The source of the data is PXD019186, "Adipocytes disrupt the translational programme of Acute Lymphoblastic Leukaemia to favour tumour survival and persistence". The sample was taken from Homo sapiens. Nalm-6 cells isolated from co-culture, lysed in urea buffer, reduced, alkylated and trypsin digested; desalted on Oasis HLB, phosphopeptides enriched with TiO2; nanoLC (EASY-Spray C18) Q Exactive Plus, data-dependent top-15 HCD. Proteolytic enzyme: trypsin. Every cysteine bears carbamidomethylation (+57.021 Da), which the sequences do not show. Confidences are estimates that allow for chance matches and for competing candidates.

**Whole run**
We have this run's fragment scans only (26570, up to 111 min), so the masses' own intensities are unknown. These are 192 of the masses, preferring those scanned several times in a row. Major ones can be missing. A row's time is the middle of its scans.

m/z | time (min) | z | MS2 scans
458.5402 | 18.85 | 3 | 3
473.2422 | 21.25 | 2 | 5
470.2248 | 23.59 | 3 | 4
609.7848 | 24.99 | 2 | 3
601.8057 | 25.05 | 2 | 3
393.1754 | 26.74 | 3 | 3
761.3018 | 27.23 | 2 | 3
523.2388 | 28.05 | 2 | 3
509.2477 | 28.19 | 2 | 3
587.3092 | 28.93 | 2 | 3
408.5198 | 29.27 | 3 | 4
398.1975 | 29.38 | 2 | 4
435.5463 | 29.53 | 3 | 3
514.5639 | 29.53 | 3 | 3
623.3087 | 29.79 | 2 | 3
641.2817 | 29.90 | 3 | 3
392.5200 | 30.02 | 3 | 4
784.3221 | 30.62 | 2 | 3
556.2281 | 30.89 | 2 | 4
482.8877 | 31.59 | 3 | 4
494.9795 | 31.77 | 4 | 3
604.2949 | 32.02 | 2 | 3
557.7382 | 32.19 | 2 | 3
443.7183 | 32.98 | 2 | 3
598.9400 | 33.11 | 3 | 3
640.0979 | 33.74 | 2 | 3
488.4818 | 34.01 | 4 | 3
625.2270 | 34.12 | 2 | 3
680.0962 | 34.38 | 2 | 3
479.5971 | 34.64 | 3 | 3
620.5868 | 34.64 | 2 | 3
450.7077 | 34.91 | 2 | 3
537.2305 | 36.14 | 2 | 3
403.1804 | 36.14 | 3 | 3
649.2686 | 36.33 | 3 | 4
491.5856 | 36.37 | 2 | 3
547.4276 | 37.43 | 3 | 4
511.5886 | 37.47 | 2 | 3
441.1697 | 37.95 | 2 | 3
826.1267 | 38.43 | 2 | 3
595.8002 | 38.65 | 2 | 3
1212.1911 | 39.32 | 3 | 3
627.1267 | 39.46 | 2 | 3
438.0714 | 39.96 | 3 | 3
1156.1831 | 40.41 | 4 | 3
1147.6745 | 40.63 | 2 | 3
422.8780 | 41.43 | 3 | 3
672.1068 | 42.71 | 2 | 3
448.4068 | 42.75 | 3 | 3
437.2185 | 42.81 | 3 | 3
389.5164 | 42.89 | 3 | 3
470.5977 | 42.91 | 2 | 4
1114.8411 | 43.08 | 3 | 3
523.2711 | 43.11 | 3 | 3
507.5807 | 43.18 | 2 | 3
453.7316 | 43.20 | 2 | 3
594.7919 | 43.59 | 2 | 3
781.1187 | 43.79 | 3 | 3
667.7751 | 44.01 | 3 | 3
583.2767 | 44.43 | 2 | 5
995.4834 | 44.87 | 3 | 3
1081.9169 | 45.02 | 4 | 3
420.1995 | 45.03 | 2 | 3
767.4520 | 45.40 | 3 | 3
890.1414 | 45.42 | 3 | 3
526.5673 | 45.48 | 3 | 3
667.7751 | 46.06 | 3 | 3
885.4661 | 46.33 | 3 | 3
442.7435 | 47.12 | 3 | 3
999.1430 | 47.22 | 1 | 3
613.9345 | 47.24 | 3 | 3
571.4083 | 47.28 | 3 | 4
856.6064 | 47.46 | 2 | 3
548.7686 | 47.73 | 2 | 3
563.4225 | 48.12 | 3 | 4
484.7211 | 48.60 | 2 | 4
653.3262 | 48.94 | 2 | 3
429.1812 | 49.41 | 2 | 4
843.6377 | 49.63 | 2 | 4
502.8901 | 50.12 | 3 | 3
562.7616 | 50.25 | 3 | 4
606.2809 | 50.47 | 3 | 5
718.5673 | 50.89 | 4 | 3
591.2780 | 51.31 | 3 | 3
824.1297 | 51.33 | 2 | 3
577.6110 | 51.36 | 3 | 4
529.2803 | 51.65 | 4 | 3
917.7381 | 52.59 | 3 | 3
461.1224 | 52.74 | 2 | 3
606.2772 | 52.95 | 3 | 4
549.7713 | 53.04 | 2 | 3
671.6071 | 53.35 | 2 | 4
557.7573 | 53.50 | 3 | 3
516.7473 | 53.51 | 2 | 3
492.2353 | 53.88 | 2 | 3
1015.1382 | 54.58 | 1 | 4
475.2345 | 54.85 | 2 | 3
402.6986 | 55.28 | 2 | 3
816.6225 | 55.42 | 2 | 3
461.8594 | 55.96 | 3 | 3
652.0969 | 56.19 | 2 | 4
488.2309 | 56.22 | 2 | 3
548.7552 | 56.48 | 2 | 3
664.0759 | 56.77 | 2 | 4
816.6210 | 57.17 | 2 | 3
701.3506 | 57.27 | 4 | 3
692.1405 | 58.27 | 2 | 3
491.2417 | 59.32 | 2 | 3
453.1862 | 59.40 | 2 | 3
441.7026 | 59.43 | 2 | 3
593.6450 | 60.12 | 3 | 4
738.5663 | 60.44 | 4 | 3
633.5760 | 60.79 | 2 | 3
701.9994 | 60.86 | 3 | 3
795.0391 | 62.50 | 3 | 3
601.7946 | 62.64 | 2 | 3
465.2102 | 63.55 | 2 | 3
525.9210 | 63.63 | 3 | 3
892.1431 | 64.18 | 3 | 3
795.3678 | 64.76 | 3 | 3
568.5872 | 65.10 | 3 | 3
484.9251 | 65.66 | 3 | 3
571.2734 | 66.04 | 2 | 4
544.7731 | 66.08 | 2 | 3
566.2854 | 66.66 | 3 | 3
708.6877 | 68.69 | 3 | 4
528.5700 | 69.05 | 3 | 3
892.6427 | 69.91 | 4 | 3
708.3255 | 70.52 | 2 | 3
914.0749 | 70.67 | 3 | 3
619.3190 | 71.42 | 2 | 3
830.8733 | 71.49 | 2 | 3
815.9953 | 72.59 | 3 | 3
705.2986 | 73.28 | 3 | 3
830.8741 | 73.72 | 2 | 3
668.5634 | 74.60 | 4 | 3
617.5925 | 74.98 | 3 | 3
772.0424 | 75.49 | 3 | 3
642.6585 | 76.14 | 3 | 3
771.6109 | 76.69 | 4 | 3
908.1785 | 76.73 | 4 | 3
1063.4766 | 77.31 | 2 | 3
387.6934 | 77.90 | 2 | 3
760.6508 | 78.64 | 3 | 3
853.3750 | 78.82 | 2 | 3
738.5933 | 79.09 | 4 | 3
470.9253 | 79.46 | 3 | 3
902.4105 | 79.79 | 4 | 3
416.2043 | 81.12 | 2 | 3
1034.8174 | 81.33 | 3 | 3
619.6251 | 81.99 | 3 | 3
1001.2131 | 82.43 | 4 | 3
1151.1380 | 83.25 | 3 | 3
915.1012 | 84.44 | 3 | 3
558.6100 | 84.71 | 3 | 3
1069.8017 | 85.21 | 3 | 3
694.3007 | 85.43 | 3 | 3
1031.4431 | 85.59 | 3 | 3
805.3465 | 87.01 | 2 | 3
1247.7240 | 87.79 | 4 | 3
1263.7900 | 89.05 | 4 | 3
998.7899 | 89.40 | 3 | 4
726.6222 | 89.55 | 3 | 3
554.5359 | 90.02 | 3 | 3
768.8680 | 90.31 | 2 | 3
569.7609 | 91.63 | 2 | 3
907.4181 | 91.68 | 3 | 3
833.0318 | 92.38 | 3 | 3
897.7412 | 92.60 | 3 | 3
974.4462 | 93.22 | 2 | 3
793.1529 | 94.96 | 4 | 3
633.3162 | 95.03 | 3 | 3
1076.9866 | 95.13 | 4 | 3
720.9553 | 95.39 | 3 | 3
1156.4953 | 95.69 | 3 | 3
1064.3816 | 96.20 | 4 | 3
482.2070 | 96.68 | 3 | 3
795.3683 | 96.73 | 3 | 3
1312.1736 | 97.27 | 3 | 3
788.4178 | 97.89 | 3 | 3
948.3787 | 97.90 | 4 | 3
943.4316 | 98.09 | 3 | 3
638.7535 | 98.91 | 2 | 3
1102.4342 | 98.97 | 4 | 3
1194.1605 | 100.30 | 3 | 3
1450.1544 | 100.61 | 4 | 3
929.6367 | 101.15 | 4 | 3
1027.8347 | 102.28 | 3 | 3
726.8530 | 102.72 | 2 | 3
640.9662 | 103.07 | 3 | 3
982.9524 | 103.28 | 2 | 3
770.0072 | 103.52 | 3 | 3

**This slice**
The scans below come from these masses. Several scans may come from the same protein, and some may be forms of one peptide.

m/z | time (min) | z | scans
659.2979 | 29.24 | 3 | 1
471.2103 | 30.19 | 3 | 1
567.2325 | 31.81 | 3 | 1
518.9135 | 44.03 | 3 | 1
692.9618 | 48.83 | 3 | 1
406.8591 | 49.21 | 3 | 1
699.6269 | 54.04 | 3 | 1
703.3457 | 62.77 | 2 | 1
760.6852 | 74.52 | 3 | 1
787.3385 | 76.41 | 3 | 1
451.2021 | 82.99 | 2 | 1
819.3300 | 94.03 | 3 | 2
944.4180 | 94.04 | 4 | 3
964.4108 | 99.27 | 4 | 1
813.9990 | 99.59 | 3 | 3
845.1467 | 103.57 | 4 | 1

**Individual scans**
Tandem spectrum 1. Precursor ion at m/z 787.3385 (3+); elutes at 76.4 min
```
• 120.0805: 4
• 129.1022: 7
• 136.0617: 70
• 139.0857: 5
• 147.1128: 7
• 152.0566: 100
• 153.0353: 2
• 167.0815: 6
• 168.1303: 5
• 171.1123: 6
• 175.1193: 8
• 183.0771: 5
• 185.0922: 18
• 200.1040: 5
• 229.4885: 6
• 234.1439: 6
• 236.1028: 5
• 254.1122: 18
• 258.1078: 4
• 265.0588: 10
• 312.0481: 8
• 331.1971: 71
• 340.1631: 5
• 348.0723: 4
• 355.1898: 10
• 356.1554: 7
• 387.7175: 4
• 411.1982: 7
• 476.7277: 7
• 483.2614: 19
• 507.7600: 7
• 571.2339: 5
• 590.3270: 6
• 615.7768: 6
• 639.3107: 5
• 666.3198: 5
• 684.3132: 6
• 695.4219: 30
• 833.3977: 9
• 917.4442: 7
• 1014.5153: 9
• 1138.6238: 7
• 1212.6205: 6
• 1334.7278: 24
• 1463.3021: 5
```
Best hit: S[Phospho]PSTTYLHT[Phospho]PTPSEDAAIPSK - 0.25 / SPS[Phospho]TTYLHT[Phospho]PTPSEDAAIPSK - 0.10 / S[Phospho]PSTTY[Phospho]LHTPTPSEDAAIPSK - 0.10 / SPSTTY[Phospho]LHT[Phospho]PTPSEDAAIPSK - 0.05
From: Chromatin assembly factor 1 subunit A (CHAF1A, Q13111), if the peptide is right
Marked peaks, assuming the first:
```
• 120.0805: 4 <none>
• 129.1022: 7 <y1-H2O>
• 136.0617: 70 <none>
• 139.0857: 5 <none>
• 147.1128: 7 <y1>
• 152.0566: 100 <none>
• 153.0353: 2 <none>
• 167.0815: 6 <b2-H3PO4>
• 168.1303: 5 <none>
• 171.1123: 6 <none>
• 175.1193: 8 <none>
• 183.0771: 5 <none>
• 185.0922: 18 <none>
• 200.1040: 5 <none>
• 229.4885: 6 <none>
• 234.1439: 6 <y2>
• 236.1028: 5 <none>
• 254.1122: 18 <b3-H3PO4>
• 258.1078: 4 <internal DAA>
• 265.0588: 10 <b2>
• 312.0481: 8 <none>
• 331.1971: 71 <y3>
• 340.1631: 5 <none>
• 348.0723: 4 <none>
• 355.1898: 10 <none>
• 356.1554: 7 <none>
• 387.7175: 4 <none>
• 411.1982: 7 <none>
• 476.7277: 7 <none>
• 483.2614: 19 <none>
• 507.7600: 7 <y10++>
• 571.2339: 5 <internal PSEDAA>
• 590.3270: 6 <none>
• 615.7768: 6 <none>
• 639.3107: 5 <none>
• 666.3198: 5 <none>
• 684.3132: 6 <none>
• 695.4219: 30 <none>
• 833.3977: 9 <none>
• 917.4442: 7 <y9>
• 1014.5153: 9 <y10>
• 1138.6238: 7 <none>
• 1212.6205: 6 <y12>
• 1334.7278: 24 <none>
• 1463.3021: 5 <none>
```

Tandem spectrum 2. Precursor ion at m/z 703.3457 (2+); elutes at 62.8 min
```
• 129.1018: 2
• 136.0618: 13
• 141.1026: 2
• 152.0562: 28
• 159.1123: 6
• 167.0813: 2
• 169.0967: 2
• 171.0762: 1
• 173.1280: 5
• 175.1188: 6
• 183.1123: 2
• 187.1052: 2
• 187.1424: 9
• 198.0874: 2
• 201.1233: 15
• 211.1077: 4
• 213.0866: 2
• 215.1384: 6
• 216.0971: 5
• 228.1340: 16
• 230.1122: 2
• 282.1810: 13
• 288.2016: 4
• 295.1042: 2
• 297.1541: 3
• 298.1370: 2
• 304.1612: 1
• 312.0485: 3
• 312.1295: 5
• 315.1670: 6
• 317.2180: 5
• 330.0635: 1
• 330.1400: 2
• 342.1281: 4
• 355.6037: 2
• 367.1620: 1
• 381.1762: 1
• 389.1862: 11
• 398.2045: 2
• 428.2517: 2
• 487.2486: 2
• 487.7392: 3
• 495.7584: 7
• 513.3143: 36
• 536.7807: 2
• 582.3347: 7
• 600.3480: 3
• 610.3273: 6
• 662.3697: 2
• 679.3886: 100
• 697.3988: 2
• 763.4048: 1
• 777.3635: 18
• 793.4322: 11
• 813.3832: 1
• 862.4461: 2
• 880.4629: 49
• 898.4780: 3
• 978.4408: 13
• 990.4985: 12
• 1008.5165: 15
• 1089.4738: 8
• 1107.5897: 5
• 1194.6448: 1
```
Best hit: LSVQSNPS[Phospho]PQLR - 0.99
From: Zinc finger CCCH domain-containing protein 11A (ZC3H11A, O75152) (or a close relative)
Marked peaks:
```
• 129.1018: 2 <none>
• 136.0618: 13 <none>
• 141.1026: 2 <none>
• 152.0562: 28 <none>
• 159.1123: 6 <none>
• 167.0813: 2 <none>
• 169.0967: 2 <none>
• 171.0762: 1 <none>
• 173.1280: 5 <a2>
• 175.1188: 6 <y1>
• 183.1123: 2 <b2-H2O>
• 187.1052: 2 <none>
• 187.1424: 9 <none>
• 198.0874: 2 <internal QS-H2O>
• 201.1233: 15 <b2>
• 211.1077: 4 <none>
• 213.0866: 2 <none>
• 215.1384: 6 <none>
• 216.0971: 5 <internal QS>
• 228.1340: 16 <internal VQ>
• 230.1122: 2 <none>
• 282.1810: 13 <b3-H2O>
• 288.2016: 4 <y2>
• 295.1042: 2 <none>
• 297.1541: 3 <internal SVQ-H2O>
• 298.1370: 2 <none>
• 304.1612: 1 <none>
• 312.0485: 3 <none>
• 312.1295: 5 <internal QSN-H2O>
• 315.1670: 6 <internal SVQ>
• 317.2180: 5 <none>
• 330.0635: 1 <none>
• 330.1400: 2 <internal QSN>
• 342.1281: 4 <none>
• 355.6037: 2 <none>
• 367.1620: 1 <none>
• 381.1762: 1 <none>
• 389.1862: 11 <y6++>
• 398.2045: 2 <none>
• 428.2517: 2 <b4>
• 487.2486: 2 <none>
• 487.7392: 3 <none>
• 495.7584: 7 <none>
• 513.3143: 36 <y4>
• 536.7807: 2 <none>
• 582.3347: 7 <y5-H3PO4>
• 600.3480: 3 <none>
• 610.3273: 6 <none>
• 662.3697: 2 <none>
• 679.3886: 100 <y6-H3PO4>
• 697.3988: 2 <none>
• 763.4048: 1 <none>
• 777.3635: 18 <y6>
• 793.4322: 11 <y7-H3PO4>
• 813.3832: 1 <none>
• 862.4461: 2 <none>
• 880.4629: 49 <y8-H3PO4>
• 898.4780: 3 <none>
• 978.4408: 13 <y8>
• 990.4985: 12 <none>
• 1008.5165: 15 <y9-H3PO4>
• 1089.4738: 8 <y9-NH3>
• 1107.5897: 5 <y10-H3PO4>
• 1194.6448: 1 <none>
```

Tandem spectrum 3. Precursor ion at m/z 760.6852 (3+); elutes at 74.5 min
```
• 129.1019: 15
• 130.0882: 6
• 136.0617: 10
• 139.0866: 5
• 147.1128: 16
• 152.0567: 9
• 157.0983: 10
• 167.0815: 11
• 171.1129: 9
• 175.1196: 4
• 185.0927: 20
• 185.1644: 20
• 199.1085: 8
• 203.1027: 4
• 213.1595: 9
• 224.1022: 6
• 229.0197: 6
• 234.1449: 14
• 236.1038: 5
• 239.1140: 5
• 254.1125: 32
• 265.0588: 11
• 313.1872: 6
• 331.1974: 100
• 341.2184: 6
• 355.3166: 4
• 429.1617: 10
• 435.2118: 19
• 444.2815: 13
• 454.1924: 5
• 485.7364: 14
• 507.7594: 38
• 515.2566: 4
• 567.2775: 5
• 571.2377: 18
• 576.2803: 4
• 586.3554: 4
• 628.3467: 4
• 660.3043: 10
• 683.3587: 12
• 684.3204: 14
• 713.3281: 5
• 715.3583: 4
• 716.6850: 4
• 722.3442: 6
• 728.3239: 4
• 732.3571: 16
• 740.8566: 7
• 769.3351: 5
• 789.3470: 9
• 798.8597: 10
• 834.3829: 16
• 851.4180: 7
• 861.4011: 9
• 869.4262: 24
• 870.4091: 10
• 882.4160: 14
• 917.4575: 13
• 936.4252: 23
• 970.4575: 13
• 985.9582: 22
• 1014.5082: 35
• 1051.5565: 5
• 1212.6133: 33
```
Best hit: S[Phospho]PSTTYLHTPTPSEDAAIPSK - 0.75 / SPS[Phospho]TTYLHTPTPSEDAAIPSK - 0.10 / SPSTT[Phospho]YLHTPTPSEDAAIPSK - 0.05
From: Chromatin assembly factor 1 subunit A (CHAF1A, Q13111)
Marked peaks, assuming the first:
```
• 129.1019: 15 <y1-H2O>
• 130.0882: 6 <y1-NH3>
• 136.0617: 10 <none>
• 139.0866: 5 <none>
• 147.1128: 16 <y1>
• 152.0567: 9 <none>
• 157.0983: 10 <y3-H2O++>
• 167.0815: 11 <b2-H3PO4>
• 171.1129: 9 <internal TP-CO>
• 175.1196: 4 <none>
• 185.0927: 20 <internal PS>
• 185.1644: 20 <none>
• 199.1085: 8 <internal TP>
• 203.1027: 4 <internal TT>
• 213.1595: 9 <none>
• 224.1022: 6 <none>
• 229.0197: 6 <none>
• 234.1449: 14 <y2>
• 236.1038: 5 <none>
• 239.1140: 5 <internal HT>
• 254.1125: 32 <b3-H3PO4>
• 265.0588: 11 <b2>
• 313.1872: 6 <y3-H2O>
• 331.1974: 100 <y3>
• 341.2184: 6 <none>
• 355.3166: 4 <none>
• 429.1617: 10 <internal PSED>
• 435.2118: 19 <b8-H3PO4++>
• 444.2815: 13 <y4>
• 454.1924: 5 <none>
• 485.7364: 14 <b9-H3PO4++>
• 507.7594: 38 <y10++>
• 515.2566: 4 <none>
• 567.2775: 5 <none>
• 571.2377: 18 <internal PSEDAA>
• 576.2803: 4 <none>
• 586.3554: 4 <y6>
• 628.3467: 4 <none>
• 660.3043: 10 <none>
• 683.3587: 12 <none>
• 684.3204: 14 <none>
• 713.3281: 5 <none>
• 715.3583: 4 <none>
• 716.6850: 4 <none>
• 722.3442: 6 <none>
• 728.3239: 4 <none>
• 732.3571: 16 <b7-H3PO4>
• 740.8566: 7 <none>
• 769.3351: 5 <none>
• 789.3470: 9 <none>
• 798.8597: 10 <b15-H3PO4++>
• 834.3829: 16 <b16-H3PO4++>
• 851.4180: 7 <none>
• 861.4011: 9 <none>
• 869.4262: 24 <none>
• 870.4091: 10 <none>
• 882.4160: 14 <none>
• 917.4575: 13 <y9>
• 936.4252: 23 <none>
• 970.4575: 13 <b9-H3PO4>
• 985.9582: 22 <none>
• 1014.5082: 35 <y10>
• 1051.5565: 5 <none>
• 1212.6133: 33 <y12>
```

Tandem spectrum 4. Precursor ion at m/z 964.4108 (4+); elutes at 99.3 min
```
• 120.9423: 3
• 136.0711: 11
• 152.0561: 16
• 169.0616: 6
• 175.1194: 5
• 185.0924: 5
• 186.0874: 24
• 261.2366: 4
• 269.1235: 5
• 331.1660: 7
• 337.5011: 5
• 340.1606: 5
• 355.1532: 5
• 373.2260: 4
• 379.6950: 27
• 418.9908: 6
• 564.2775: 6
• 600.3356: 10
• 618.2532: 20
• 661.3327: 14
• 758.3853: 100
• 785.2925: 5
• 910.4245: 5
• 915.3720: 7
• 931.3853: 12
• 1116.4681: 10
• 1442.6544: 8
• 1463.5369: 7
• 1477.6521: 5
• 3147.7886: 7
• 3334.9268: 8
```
Best hit: GQPGNAYDGAGQPS[Phospho]AAYLSMSQGAVANANST[Phospho]PPPYER - 0.10 / GQPGNAYDGAGQPSAAYLS[Phospho]MSQGAVANANST[Phospho]PPPYER - 0.10 / GQPGNAYDGAGQPSAAYLSMSQGAVANANS[Phospho]T[Phospho]PPPYER - 0.10 / GQPGNAYDGAGQPSAAYLSMS[Phospho]QGAVANANST[Phospho]PPPYER - 0.05
From: RNA-binding protein 14 (RBM14, Q96PK6), if the peptide is right
Marked peaks, assuming the first:
```
• 120.9423: 3 <none>
• 136.0711: 11 <none>
• 152.0561: 16 <none>
• 169.0616: 6 <b2-NH3>
• 175.1194: 5 <y1>
• 185.0924: 5 <none>
• 186.0874: 24 <b2>
• 261.2366: 4 <none>
• 269.1235: 5 <internal PGN>
• 331.1660: 7 <y5++>
• 337.5011: 5 <none>
• 340.1606: 5 <b4>
• 355.1532: 5 <none>
• 373.2260: 4 <none>
• 379.6950: 27 <y6++>
• 418.9908: 6 <none>
• 564.2775: 6 <y4>
• 600.3356: 10 <none>
• 618.2532: 20 <internal PGNAYD>
• 661.3327: 14 <y5>
• 758.3853: 100 <y6>
• 785.2925: 5 <none>
• 910.4245: 5 <none>
• 915.3720: 7 <none>
• 931.3853: 12 <b10>
• 1116.4681: 10 <b12>
• 1442.6544: 8 <none>
• 1463.5369: 7 <none>
• 1477.6521: 5 <y13-H2O>
• 3147.7886: 7 <none>
• 3334.9268: 8 <none>
```

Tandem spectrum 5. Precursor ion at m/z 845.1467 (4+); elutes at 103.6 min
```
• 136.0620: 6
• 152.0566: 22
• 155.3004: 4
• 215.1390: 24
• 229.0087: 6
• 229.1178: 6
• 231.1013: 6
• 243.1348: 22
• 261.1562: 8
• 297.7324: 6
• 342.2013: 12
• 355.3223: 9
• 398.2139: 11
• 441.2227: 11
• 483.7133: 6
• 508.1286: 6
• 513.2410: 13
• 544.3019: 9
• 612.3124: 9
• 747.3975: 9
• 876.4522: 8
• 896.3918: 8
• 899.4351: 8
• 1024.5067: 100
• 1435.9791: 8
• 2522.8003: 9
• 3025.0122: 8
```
Best hit: IETSIGQS[Phospho]TVIIDLTEDSNEQPDSLVDHNK - 0.30 / IETSIGQSTVIIDLTEDS[Phospho]NEQPDSLVDHNK - 0.25 / IETSIGQSTVIIDLT[Phospho]EDSNEQPDSLVDHNK - 0.15 / IETSIGQST[Phospho]VIIDLTEDSNEQPDSLVDHNK - 0.15
From: Chromatin assembly factor 1 subunit A (CHAF1A, Q13111), if the peptide is right
Marked peaks, assuming the first:
```
• 136.0620: 6 <none>
• 152.0566: 22 <none>
• 155.3004: 4 <none>
• 215.1390: 24 <a2>
• 229.0087: 6 <none>
• 229.1178: 6 <internal ID>
• 231.1013: 6 <none>
• 243.1348: 22 <b2>
• 261.1562: 8 <y2>
• 297.7324: 6 <none>
• 342.2013: 12 <internal IID>
• 355.3223: 9 <none>
• 398.2139: 11 <y3>
• 441.2227: 11 <none>
• 483.7133: 6 <none>
• 508.1286: 6 <none>
• 513.2410: 13 <y4>
• 544.3019: 9 <b5>
• 612.3124: 9 <y5>
• 747.3975: 9 <none>
• 876.4522: 8 <none>
• 896.3918: 8 <b8>
• 899.4351: 8 <b9-H3PO4>
• 1024.5067: 100 <y9>
• 1435.9791: 8 <none>
• 2522.8003: 9 <none>
• 3025.0122: 8 <none>
```

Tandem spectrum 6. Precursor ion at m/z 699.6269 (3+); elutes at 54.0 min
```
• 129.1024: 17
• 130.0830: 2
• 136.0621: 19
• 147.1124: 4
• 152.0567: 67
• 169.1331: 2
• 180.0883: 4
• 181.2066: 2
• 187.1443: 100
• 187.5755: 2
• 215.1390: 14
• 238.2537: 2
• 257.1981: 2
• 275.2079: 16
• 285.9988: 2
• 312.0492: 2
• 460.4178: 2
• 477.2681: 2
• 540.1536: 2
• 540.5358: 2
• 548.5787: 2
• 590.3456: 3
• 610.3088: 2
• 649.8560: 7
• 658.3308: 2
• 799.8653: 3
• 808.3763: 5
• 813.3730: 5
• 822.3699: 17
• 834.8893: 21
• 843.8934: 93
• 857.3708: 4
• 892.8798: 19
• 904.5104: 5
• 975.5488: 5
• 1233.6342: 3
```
Best hit: TIAS[Phospho]DS[Phospho]EEEAGKELSDKK - 0.99
From: Protein IWS1 homolog (IWS1, Q96ST2)
Marked peaks:
```
• 129.1024: 17 <y1-H2O>
• 130.0830: 2 <none>
• 136.0621: 19 <none>
• 147.1124: 4 <y1>
• 152.0567: 67 <none>
• 169.1331: 2 <none>
• 180.0883: 4 <none>
• 181.2066: 2 <none>
• 187.1443: 100 <a2>
• 187.5755: 2 <none>
• 215.1390: 14 <b2>
• 238.2537: 2 <none>
• 257.1981: 2 <y2-H2O>
• 275.2079: 16 <y2>
• 285.9988: 2 <none>
• 312.0492: 2 <none>
• 460.4178: 2 <none>
• 477.2681: 2 <y4>
• 540.1536: 2 <none>
• 540.5358: 2 <none>
• 548.5787: 2 <none>
• 590.3456: 3 <y5>
• 610.3088: 2 <none>
• 649.8560: 7 <none>
• 658.3308: 2 <none>
• 799.8653: 3 <none>
• 808.3763: 5 <none>
• 813.3730: 5 <none>
• 822.3699: 17 <none>
• 834.8893: 21 <none>
• 843.8934: 93 <none>
• 857.3708: 4 <y15-H3PO4++>
• 892.8798: 19 <y16-H3PO4++>
• 904.5104: 5 <y8>
• 975.5488: 5 <y9>
• 1233.6342: 3 <y11>
```

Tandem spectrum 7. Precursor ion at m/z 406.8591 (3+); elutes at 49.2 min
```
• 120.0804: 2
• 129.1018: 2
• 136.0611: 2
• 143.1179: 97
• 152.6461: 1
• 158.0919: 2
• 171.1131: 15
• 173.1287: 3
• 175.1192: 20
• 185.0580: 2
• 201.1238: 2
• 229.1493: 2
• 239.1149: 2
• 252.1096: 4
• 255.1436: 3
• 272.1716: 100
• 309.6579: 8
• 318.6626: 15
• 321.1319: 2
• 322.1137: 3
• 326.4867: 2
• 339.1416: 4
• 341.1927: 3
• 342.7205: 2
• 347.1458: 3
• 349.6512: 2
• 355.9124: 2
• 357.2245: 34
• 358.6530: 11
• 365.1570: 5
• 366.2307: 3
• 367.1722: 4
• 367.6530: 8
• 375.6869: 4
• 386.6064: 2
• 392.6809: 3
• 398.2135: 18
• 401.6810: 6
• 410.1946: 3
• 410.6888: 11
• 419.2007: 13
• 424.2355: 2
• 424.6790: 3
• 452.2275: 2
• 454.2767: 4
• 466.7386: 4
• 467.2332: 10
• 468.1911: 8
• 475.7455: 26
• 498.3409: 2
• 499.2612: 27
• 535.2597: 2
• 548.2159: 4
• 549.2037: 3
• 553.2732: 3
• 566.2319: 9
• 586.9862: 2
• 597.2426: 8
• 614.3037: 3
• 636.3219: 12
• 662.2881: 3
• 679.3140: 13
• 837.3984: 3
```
Best hit: GLLSNHTGS[Phospho]PR - 0.98
From: Chromatin assembly factor 1 subunit A (CHAF1A, Q13111)
Marked peaks:
```
• 120.0804: 2 <none>
• 129.1018: 2 <none>
• 136.0611: 2 <none>
• 143.1179: 97 <a2>
• 152.6461: 1 <none>
• 158.0919: 2 <y1-NH3>
• 171.1131: 15 <b2>
• 173.1287: 3 <internal LS-CO>
• 175.1192: 20 <y1>
• 185.0580: 2 <none>
• 201.1238: 2 <internal LS>
• 229.1493: 2 <none>
• 239.1149: 2 <internal HT>
• 252.1096: 4 <internal NH>
• 255.1436: 3 <y2-NH3>
• 272.1716: 100 <y2>
• 309.6579: 8 <none>
• 318.6626: 15 <y6-H3PO4++>
• 321.1319: 2 <internal SNH-H2O>
• 322.1137: 3 <none>
• 326.4867: 2 <none>
• 339.1416: 4 <internal SNH>
• 341.1927: 3 <y3-H3PO4>
• 342.7205: 2 <none>
• 347.1458: 3 <none>
• 349.6512: 2 <none>
• 355.9124: 2 <none>
• 357.2245: 34 <none>
• 358.6530: 11 <none>
• 365.1570: 5 <none>
• 366.2307: 3 <none>
• 367.1722: 4 <none>
• 367.6530: 8 <y6++>
• 375.6869: 4 <y7-H3PO4++>
• 386.6064: 2 <none>
• 392.6809: 3 <none>
• 398.2135: 18 <y4-H3PO4>
• 401.6810: 6 <none>
• 410.1946: 3 <none>
• 410.6888: 11 <none>
• 419.2007: 13 <y8-H3PO4++>
• 424.2355: 2 <none>
• 424.6790: 3 <y7++>
• 452.2275: 2 <internal LSNH>
• 454.2767: 4 <none>
• 466.7386: 4 <none>
• 467.2332: 10 <none>
• 468.1911: 8 <y8++>
• 475.7455: 26 <y9-H3PO4++>
• 498.3409: 2 <none>
• 499.2612: 27 <y5-H3PO4>
• 535.2597: 2 <none>
• 548.2159: 4 <none>
• 549.2037: 3 <none>
• 553.2732: 3 <none>
• 566.2319: 9 <none>
• 586.9862: 2 <none>
• 597.2426: 8 <y5>
• 614.3037: 3 <none>
• 636.3219: 12 <y6-H3PO4>
• 662.2881: 3 <none>
• 679.3140: 13 <none>
• 837.3984: 3 <y8-H3PO4>
```

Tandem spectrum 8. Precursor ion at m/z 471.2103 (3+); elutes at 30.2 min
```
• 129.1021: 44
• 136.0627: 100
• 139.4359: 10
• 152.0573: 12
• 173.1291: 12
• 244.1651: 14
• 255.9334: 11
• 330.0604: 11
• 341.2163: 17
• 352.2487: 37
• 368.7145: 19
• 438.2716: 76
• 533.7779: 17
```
Best hit: LSM[Oxidation]EDSKS[Phospho]PPPK - 0.65 / LS[Phospho]M[Oxidation]EDSKSPPPK - 0.10 / LSM[Oxidation]EDS[Phospho]KSPPPK - 0.10
From: Regulation of nuclear pre-mRNA domain-containing protein 1B (RPRD1B, Q9NQG5)
Marked peaks, assuming the first:
```
• 129.1021: 44 <y1-H2O>
• 136.0627: 100 <none>
• 139.4359: 10 <none>
• 152.0573: 12 <none>
• 173.1291: 12 <a2>
• 244.1651: 14 <y2>
• 255.9334: 11 <none>
• 330.0604: 11 <none>
• 341.2163: 17 <y3>
• 352.2487: 37 <none>
• 368.7145: 19 <none>
• 438.2716: 76 <y4>
• 533.7779: 17 <none>
```

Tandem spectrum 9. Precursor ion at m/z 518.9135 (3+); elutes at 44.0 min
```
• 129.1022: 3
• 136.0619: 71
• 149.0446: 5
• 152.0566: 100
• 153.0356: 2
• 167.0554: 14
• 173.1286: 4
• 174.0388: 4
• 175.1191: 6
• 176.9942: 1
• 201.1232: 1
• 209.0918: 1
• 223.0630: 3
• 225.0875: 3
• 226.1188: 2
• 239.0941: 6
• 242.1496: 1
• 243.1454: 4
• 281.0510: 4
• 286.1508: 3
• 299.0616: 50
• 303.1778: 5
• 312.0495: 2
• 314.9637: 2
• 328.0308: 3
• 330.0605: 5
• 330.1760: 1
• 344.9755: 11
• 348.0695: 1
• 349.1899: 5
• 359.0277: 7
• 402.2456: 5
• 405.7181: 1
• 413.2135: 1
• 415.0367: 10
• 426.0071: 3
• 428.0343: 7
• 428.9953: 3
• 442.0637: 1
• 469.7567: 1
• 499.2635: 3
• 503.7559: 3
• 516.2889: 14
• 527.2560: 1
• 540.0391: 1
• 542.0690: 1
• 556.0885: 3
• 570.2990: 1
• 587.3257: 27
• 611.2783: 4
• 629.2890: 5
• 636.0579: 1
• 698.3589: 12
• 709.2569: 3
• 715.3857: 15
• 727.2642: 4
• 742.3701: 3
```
Best hit: NKST[Phospho]ESLQANVQR - 0.75 / NKSTES[Phospho]LQANVQR - 0.15 / NKS[Phospho]TESLQANVQR - 0.05
From: Large ribosomal subunit protein eL13 (RPL13, P26373)
Marked peaks, assuming the first:
```
• 129.1022: 3 <none>
• 136.0619: 71 <none>
• 149.0446: 5 <none>
• 152.0566: 100 <none>
• 153.0356: 2 <none>
• 167.0554: 14 <none>
• 173.1286: 4 <none>
• 174.0388: 4 <none>
• 175.1191: 6 <y1>
• 176.9942: 1 <none>
• 201.1232: 1 <none>
• 209.0918: 1 <none>
• 223.0630: 3 <none>
• 225.0875: 3 <none>
• 226.1188: 2 <b2-NH3>
• 239.0941: 6 <none>
• 242.1496: 1 <none>
• 243.1454: 4 <b2>
• 281.0510: 4 <none>
• 286.1508: 3 <y2-NH3>
• 299.0616: 50 <none>
• 303.1778: 5 <y2>
• 312.0495: 2 <none>
• 314.9637: 2 <none>
• 328.0308: 3 <none>
• 330.0605: 5 <none>
• 330.1760: 1 <b3>
• 344.9755: 11 <none>
• 348.0695: 1 <none>
• 349.1899: 5 <none>
• 359.0277: 7 <none>
• 402.2456: 5 <y3>
• 405.7181: 1 <none>
• 413.2135: 1 <b4-H3PO4>
• 415.0367: 10 <none>
• 426.0071: 3 <none>
• 428.0343: 7 <none>
• 428.9953: 3 <none>
• 442.0637: 1 <none>
• 469.7567: 1 <none>
• 499.2635: 3 <y4-NH3>
• 503.7559: 3 <none>
• 516.2889: 14 <y4>
• 527.2560: 1 <none>
• 540.0391: 1 <none>
• 542.0690: 1 <none>
• 556.0885: 3 <none>
• 570.2990: 1 <y5-NH3>
• 587.3257: 27 <y5>
• 611.2783: 4 <none>
• 629.2890: 5 <b6-H3PO4>
• 636.0579: 1 <none>
• 698.3589: 12 <y6-NH3>
• 709.2569: 3 <b6-H2O>
• 715.3857: 15 <y6>
• 727.2642: 4 <b6>
• 742.3701: 3 <b7-H3PO4>
```

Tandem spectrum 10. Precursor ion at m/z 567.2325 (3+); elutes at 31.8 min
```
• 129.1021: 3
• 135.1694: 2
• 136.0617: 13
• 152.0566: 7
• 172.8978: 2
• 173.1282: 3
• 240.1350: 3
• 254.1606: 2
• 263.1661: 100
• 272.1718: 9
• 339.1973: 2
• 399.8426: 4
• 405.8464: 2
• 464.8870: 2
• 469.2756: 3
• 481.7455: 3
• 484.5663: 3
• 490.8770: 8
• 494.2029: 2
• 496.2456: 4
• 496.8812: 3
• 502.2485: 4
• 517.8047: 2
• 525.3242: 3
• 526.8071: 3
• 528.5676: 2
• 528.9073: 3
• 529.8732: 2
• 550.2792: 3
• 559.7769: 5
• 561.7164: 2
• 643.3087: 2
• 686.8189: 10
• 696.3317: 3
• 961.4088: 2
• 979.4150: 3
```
Best hit: LS[Phospho]GEHSESST[Phospho]PRPR - 0.30 / LS[Phospho]GEHS[Phospho]ESSTPRPR - 0.05 / LS[Phospho]GEHSES[Phospho]STPRPR - 0.05 / LSGEHS[Phospho]ESST[Phospho]PRPR - 0.05
From: Pogo transposable element with ZNF domain (POGZ, Q7Z3K3), if the peptide is right
Marked peaks, assuming the first:
```
• 129.1021: 3 <none>
• 135.1694: 2 <none>
• 136.0617: 13 <none>
• 152.0566: 7 <none>
• 172.8978: 2 <none>
• 173.1282: 3 <none>
• 240.1350: 3 <b3-H3PO4>
• 254.1606: 2 <y2-H2O>
• 263.1661: 100 <y4++>
• 272.1718: 9 <y2>
• 339.1973: 2 <none>
• 399.8426: 4 <none>
• 405.8464: 2 <none>
• 464.8870: 2 <none>
• 469.2756: 3 <none>
• 481.7455: 3 <none>
• 484.5663: 3 <none>
• 490.8770: 8 <none>
• 494.2029: 2 <none>
• 496.2456: 4 <none>
• 496.8812: 3 <none>
• 502.2485: 4 <none>
• 517.8047: 2 <none>
• 525.3242: 3 <y4>
• 526.8071: 3 <none>
• 528.5676: 2 <none>
• 528.9073: 3 <none>
• 529.8732: 2 <none>
• 550.2792: 3 <none>
• 559.7769: 5 <none>
• 561.7164: 2 <none>
• 643.3087: 2 <none>
• 686.8189: 10 <none>
• 696.3317: 3 <none>
• 961.4088: 2 <none>
• 979.4150: 3 <none>
```

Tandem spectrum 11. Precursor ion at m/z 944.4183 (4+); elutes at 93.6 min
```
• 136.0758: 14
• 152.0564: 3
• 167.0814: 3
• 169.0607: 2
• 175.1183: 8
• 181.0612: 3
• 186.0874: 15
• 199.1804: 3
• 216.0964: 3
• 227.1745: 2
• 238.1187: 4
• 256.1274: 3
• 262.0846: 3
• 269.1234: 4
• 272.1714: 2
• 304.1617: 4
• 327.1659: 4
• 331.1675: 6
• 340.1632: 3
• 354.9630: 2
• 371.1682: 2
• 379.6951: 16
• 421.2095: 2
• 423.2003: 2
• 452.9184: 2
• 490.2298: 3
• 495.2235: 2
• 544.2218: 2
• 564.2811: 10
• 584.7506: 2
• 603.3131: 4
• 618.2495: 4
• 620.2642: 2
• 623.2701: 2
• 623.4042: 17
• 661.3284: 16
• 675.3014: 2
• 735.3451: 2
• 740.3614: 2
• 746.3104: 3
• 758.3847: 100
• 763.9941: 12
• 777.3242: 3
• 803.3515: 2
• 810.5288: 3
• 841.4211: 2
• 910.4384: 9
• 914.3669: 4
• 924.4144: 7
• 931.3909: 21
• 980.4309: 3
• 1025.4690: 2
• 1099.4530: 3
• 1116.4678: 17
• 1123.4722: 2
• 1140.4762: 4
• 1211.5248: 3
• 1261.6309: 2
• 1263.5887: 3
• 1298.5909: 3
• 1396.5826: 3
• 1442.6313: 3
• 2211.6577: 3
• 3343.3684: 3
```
Best hit: GQPGNAYDGAGQPSAAYLSMSQGAVANANST[Phospho]PPPYER - 0.85 / GQPGNAYDGAGQPSAAYLSMSQGAVANANS[Phospho]TPPPYER - 0.05
From: RNA-binding protein 14 (RBM14, Q96PK6)
Marked peaks, assuming the first:
```
• 136.0758: 14 <immonium Y>
• 152.0564: 3 <none>
• 167.0814: 3 <none>
• 169.0607: 2 <b2-NH3>
• 175.1183: 8 <y1>
• 181.0612: 3 <none>
• 186.0874: 15 <b2>
• 199.1804: 3 <none>
• 216.0964: 3 <internal SQ>
• 227.1745: 2 <none>
• 238.1187: 4 <internal PSA-H2O>
• 256.1274: 3 <internal PSA>
• 262.0846: 3 <none>
• 269.1234: 4 <internal PGN>
• 272.1714: 2 <none>
• 304.1617: 4 <y2>
• 327.1659: 4 <internal PSAA>
• 331.1675: 6 <y5++>
• 340.1632: 3 <b4>
• 354.9630: 2 <none>
• 371.1682: 2 <internal ANAN>
• 379.6951: 16 <y6++>
• 421.2095: 2 <y7-H3PO4++>
• 423.2003: 2 <none>
• 452.9184: 2 <none>
• 490.2298: 3 <internal PSAAY>
• 495.2235: 2 <none>
• 544.2218: 2 <none>
• 564.2811: 10 <y4>
• 584.7506: 2 <none>
• 603.3131: 4 <internal PSAAYL>
• 618.2495: 4 <internal PGNAYD>
• 620.2642: 2 <none>
• 623.2701: 2 <none>
• 623.4042: 17 <none>
• 661.3284: 16 <y5>
• 675.3014: 2 <none>
• 735.3451: 2 <none>
• 740.3614: 2 <y6-H2O>
• 746.3104: 3 <none>
• 758.3847: 100 <y6>
• 763.9941: 12 <none>
• 777.3242: 3 <none>
• 803.3515: 2 <y15-H2O++>
• 810.5288: 3 <none>
• 841.4211: 2 <y7-H3PO4>
• 910.4384: 9 <none>
• 914.3669: 4 <b10-NH3>
• 924.4144: 7 <none>
• 931.3909: 21 <b10>
• 980.4309: 3 <none>
• 1025.4690: 2 <none>
• 1099.4530: 3 <b12-NH3>
• 1116.4678: 17 <b12>
• 1123.4722: 2 <none>
• 1140.4762: 4 <y9>
• 1211.5248: 3 <y10>
• 1261.6309: 2 <none>
• 1263.5887: 3 <none>
• 1298.5909: 3 <y12-H3PO4>
• 1396.5826: 3 <y12>
• 1442.6313: 3 <b16>
• 2211.6577: 3 <none>
• 3343.3684: 3 <none>
```

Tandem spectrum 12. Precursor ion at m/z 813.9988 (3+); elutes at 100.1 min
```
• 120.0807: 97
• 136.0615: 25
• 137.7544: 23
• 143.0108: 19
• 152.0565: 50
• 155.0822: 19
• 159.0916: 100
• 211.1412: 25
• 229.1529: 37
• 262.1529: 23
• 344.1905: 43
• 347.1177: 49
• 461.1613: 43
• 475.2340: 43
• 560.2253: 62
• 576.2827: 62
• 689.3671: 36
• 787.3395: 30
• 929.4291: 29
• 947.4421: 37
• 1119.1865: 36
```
Best hit: WCNVQSTQDEFEELTMS[Phospho]QK - 0.90
From: Deoxycytidine kinase (DCK, P27707)
Marked peaks:
```
• 120.0807: 97 <immonium F>
• 136.0615: 25 <none>
• 137.7544: 23 <none>
• 143.0108: 19 <none>
• 152.0565: 50 <none>
• 155.0822: 19 <none>
• 159.0916: 100 <immonium W>
• 211.1412: 25 <none>
• 229.1529: 37 <none>
• 262.1529: 23 <none>
• 344.1905: 43 <y3-H3PO4>
• 347.1177: 49 <b2>
• 461.1613: 43 <b3>
• 475.2340: 43 <y4-H3PO4>
• 560.2253: 62 <b4>
• 576.2827: 62 <y5-H3PO4>
• 689.3671: 36 <y6-H3PO4>
• 787.3395: 30 <y6>
• 929.4291: 29 <none>
• 947.4421: 37 <y8-H3PO4>
• 1119.1865: 36 <none>
```

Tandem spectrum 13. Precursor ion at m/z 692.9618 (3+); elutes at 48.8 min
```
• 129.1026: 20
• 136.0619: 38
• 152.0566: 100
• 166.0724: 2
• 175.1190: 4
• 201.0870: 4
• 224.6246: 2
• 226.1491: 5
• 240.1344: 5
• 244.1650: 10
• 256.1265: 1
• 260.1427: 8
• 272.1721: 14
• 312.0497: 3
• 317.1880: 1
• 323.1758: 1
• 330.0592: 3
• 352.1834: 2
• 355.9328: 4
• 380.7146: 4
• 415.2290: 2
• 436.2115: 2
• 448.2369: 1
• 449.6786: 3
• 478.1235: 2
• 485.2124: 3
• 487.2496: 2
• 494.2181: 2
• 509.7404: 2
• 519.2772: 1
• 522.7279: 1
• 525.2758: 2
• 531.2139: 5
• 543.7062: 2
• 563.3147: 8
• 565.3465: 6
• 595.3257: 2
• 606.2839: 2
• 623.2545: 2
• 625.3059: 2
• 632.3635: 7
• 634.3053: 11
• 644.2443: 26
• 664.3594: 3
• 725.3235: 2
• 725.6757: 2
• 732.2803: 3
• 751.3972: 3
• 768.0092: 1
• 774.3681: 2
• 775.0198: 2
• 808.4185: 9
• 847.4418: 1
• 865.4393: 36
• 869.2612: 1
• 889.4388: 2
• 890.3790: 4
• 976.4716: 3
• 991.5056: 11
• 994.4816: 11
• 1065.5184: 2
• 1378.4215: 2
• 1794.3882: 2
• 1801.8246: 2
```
Best hit: KSRVVSDADDS[Phospho]DSDAVSDK as its M+1 isotope - 0.15 / KSRVVSDADDSDS[Phospho]DAVSDK as its M+1 isotope - 0.10 / KSRVVS[Phospho]DADDSDSDAVSDK as its M+1 isotope - 0.05
From: Protein IWS1 homolog (IWS1, Q96ST2), if the peptide is right
Marked peaks, assuming the first:
```
• 129.1026: 20 <y1-H2O>
• 136.0619: 38 <none>
• 152.0566: 100 <none>
• 166.0724: 2 <none>
• 175.1190: 4 <none>
• 201.0870: 4 <none>
• 224.6246: 2 <y4++>
• 226.1491: 5 <none>
• 240.1344: 5 <none>
• 244.1650: 10 <none>
• 256.1265: 1 <none>
• 260.1427: 8 <y5++>
• 272.1721: 14 <none>
• 312.0497: 3 <none>
• 317.1880: 1 <none>
• 323.1758: 1 <none>
• 330.0592: 3 <none>
• 352.1834: 2 <none>
• 355.9328: 4 <none>
• 380.7146: 4 <none>
• 415.2290: 2 <none>
• 436.2115: 2 <none>
• 448.2369: 1 <y4>
• 449.6786: 3 <none>
• 478.1235: 2 <none>
• 485.2124: 3 <none>
• 487.2496: 2 <none>
• 494.2181: 2 <none>
• 509.7404: 2 <none>
• 519.2772: 1 <y5>
• 522.7279: 1 <none>
• 525.2758: 2 <none>
• 531.2139: 5 <none>
• 543.7062: 2 <none>
• 563.3147: 8 <none>
• 565.3465: 6 <none>
• 595.3257: 2 <none>
• 606.2839: 2 <none>
• 623.2545: 2 <none>
• 625.3059: 2 <none>
• 632.3635: 7 <none>
• 634.3053: 11 <y6>
• 644.2443: 26 <none>
• 664.3594: 3 <none>
• 725.3235: 2 <none>
• 725.6757: 2 <none>
• 732.2803: 3 <none>
• 751.3972: 3 <none>
• 768.0092: 1 <none>
• 774.3681: 2 <none>
• 775.0198: 2 <none>
• 808.4185: 9 <none>
• 847.4418: 1 <none>
• 865.4393: 36 <none>
• 869.2612: 1 <none>
• 889.4388: 2 <none>
• 890.3790: 4 <none>
• 976.4716: 3 <none>
• 991.5056: 11 <none>
• 994.4816: 11 <none>
• 1065.5184: 2 <none>
• 1378.4215: 2 <none>
• 1794.3882: 2 <none>
• 1801.8246: 2 <none>
```

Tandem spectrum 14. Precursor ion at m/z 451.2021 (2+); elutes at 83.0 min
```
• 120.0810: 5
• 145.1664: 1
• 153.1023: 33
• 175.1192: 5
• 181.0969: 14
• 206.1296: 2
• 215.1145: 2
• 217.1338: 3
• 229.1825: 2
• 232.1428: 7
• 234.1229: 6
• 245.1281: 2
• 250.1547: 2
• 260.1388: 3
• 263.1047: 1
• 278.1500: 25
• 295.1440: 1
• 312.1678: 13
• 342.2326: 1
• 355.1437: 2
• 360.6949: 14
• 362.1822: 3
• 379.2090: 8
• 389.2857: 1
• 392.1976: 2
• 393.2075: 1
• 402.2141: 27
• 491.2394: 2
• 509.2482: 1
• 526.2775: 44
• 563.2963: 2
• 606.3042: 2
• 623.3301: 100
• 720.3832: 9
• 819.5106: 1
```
Best hit: T[Phospho]PPFFGR - 0.99
From: RNA-binding protein 14 (RBM14, Q96PK6)
Marked peaks:
```
• 120.0810: 5 <immonium F>
• 145.1664: 1 <none>
• 153.1023: 33 <none>
• 175.1192: 5 <y1>
• 181.0969: 14 <b2-H3PO4>
• 206.1296: 2 <none>
• 215.1145: 2 <y2-NH3>
• 217.1338: 3 <internal PF-CO>
• 229.1825: 2 <none>
• 232.1428: 7 <y2>
• 234.1229: 6 <none>
• 245.1281: 2 <internal PF>
• 250.1547: 2 <none>
• 260.1388: 3 <none>
• 263.1047: 1 <none>
• 278.1500: 25 <b3-H3PO4>
• 295.1440: 1 <internal FF>
• 312.1678: 13 <y5++>
• 342.2326: 1 <none>
• 355.1437: 2 <none>
• 360.6949: 14 <y6++>
• 362.1822: 3 <y3-NH3>
• 379.2090: 8 <y3>
• 389.2857: 1 <none>
• 392.1976: 2 <internal PFF>
• 393.2075: 1 <none>
• 402.2141: 27 <precursor-H3PO4++>
• 491.2394: 2 <none>
• 509.2482: 1 <y4-NH3>
• 526.2775: 44 <y4>
• 563.2963: 2 <none>
• 606.3042: 2 <y5-NH3>
• 623.3301: 100 <y5>
• 720.3832: 9 <y6>
• 819.5106: 1 <none>
```

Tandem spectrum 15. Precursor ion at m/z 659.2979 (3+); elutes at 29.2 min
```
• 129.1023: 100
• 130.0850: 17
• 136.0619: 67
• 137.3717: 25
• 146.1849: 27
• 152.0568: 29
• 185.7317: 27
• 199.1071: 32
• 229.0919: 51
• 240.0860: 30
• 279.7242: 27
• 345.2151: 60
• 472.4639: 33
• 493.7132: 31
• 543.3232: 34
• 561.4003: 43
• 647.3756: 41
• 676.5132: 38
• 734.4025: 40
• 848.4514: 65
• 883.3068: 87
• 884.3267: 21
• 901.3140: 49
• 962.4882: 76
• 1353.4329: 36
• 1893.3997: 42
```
Best hit: KCS[Phospho]PSSSSINNSSSKPTK - 0.60 / KCSPS[Phospho]SSSINNSSSKPTK - 0.15 / KCSPSS[Phospho]SSINNSSSKPTK - 0.10
From: Ataxin-7 (ATXN7, O15265)
Marked peaks, assuming the first:
```
• 129.1023: 100 <y1-H2O>
• 130.0850: 17 <y1-NH3>
• 136.0619: 67 <none>
• 137.3717: 25 <none>
• 146.1849: 27 <none>
• 152.0568: 29 <none>
• 185.7317: 27 <none>
• 199.1071: 32 <internal PT>
• 229.0919: 51 <internal NN>
• 240.0860: 30 <none>
• 279.7242: 27 <none>
• 345.2151: 60 <y3>
• 472.4639: 33 <none>
• 493.7132: 31 <none>
• 543.3232: 34 <none>
• 561.4003: 43 <none>
• 647.3756: 41 <y6>
• 676.5132: 38 <none>
• 734.4025: 40 <y7>
• 848.4514: 65 <y8>
• 883.3068: 87 <b8-H2O>
• 884.3267: 21 <none>
• 901.3140: 49 <b8>
• 962.4882: 76 <y9>
• 1353.4329: 36 <none>
• 1893.3997: 42 <none>
```

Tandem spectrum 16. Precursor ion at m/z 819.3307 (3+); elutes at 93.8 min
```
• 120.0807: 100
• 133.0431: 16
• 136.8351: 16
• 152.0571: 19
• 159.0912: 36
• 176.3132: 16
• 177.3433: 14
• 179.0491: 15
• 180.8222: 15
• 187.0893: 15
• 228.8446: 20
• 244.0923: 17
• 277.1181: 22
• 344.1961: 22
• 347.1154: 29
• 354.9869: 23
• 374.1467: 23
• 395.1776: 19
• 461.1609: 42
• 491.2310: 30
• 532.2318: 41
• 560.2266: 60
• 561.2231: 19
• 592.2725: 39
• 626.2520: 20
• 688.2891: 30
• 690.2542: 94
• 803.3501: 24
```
Relative to scan 12, this peptide measures about 16.00 Da heavier. Shared peaks include scan 12's b2, b3 and b4. Moved by the same mass: that scan's y6 to 803.3501.
Best hit: WCNVQSTQDEFEELTM[Oxidation]S[Phospho]QK - 0.90
From: Deoxycytidine kinase (DCK, P27707)
Marked peaks:
```
• 120.0807: 100 <immonium F>
• 133.0431: 16 <immonium C(cam)>
• 136.8351: 16 <none>
• 152.0571: 19 <none>
• 159.0912: 36 <immonium W>
• 176.3132: 16 <none>
• 177.3433: 14 <none>
• 179.0491: 15 <none>
• 180.8222: 15 <none>
• 187.0893: 15 <none>
• 228.8446: 20 <none>
• 244.0923: 17 <internal QD>
• 277.1181: 22 <internal EF>
• 344.1961: 22 <y3-H3PO4>
• 347.1154: 29 <b2>
• 354.9869: 23 <none>
• 374.1467: 23 <internal CNV>
• 395.1776: 19 <none>
• 461.1609: 42 <b3>
• 491.2310: 30 <y4-H3PO4>
• 532.2318: 41 <a4>
• 560.2266: 60 <b4>
• 561.2231: 19 <none>
• 592.2725: 39 <y5-H3PO4>
• 626.2520: 20 <y5-CH4SO>
• 688.2891: 30 <b5>
• 690.2542: 94 <y5>
• 803.3501: 24 <y6>
```

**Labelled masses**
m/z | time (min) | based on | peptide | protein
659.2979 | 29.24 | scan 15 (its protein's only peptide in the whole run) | KCS[Phospho]PSSSSINNSSSKPTK (site uncertain) | ATXN7 (rests on one peptide)
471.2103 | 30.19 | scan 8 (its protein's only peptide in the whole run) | LSM[Oxidation]EDSKS[Phospho]PPPK (site uncertain) | RPRD1B (rests on one peptide)
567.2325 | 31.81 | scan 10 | LS[Phospho]GEHSESST[Phospho]PRPR (only a guess) | POGZ, if the peptide is right
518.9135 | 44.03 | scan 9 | NKST[Phospho]ESLQANVQR (site uncertain) | RPL13
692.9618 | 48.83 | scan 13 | KSRVVSDADDS[Phospho]DSDAVSDK as its M+1 isotope (only a guess) | IWS1, if the peptide is right
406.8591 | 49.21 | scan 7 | GLLSNHTGS[Phospho]PR | CHAF1A
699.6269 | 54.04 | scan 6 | TIAS[Phospho]DS[Phospho]EEEAGKELSDKK | IWS1
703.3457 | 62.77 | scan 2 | LSVQSNPS[Phospho]PQLR | ZC3H11A (or a close relative)
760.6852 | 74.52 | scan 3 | S[Phospho]PSTTYLHTPTPSEDAAIPSK (site uncertain) | CHAF1A
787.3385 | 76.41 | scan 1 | S[Phospho]PSTTYLHT[Phospho]PTPSEDAAIPSK (only a guess) | CHAF1A, if the peptide is right
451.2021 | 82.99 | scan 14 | T[Phospho]PPFFGR | RBM14
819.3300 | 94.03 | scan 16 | WCNVQSTQDEFEELTM[Oxidation]S[Phospho]QK | DCK
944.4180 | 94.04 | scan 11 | GQPGNAYDGAGQPSAAYLSMSQGAVANANST[Phospho]PPPYER (site uncertain) | RBM14
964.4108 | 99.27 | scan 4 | GQPGNAYDGAGQPS[Phospho]AAYLSMSQGAVANANST[Phospho]PPPYER (only a guess) | RBM14, if the peptide is right
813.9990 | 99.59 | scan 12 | WCNVQSTQDEFEELTMS[Phospho]QK | DCK
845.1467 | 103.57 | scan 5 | IETSIGQS[Phospho]TVIIDLTEDSNEQPDSLVDHNK (only a guess) | CHAF1A, if the peptide is right

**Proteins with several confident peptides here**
- Scans 3 and 7: 2 peptides of Chromatin assembly factor 1 subunit A (CHAF1A, Q13111). These scans cover residues 764-795 of its 956 residues. Scans 1 and 5 may belong here too.
- Scans 11 and 14: 2 peptides of RNA-binding protein 14 (RBM14, Q96PK6). These scans cover residues 206-212 and 542-578 of its 669 residues. Scan 4 may belong here too.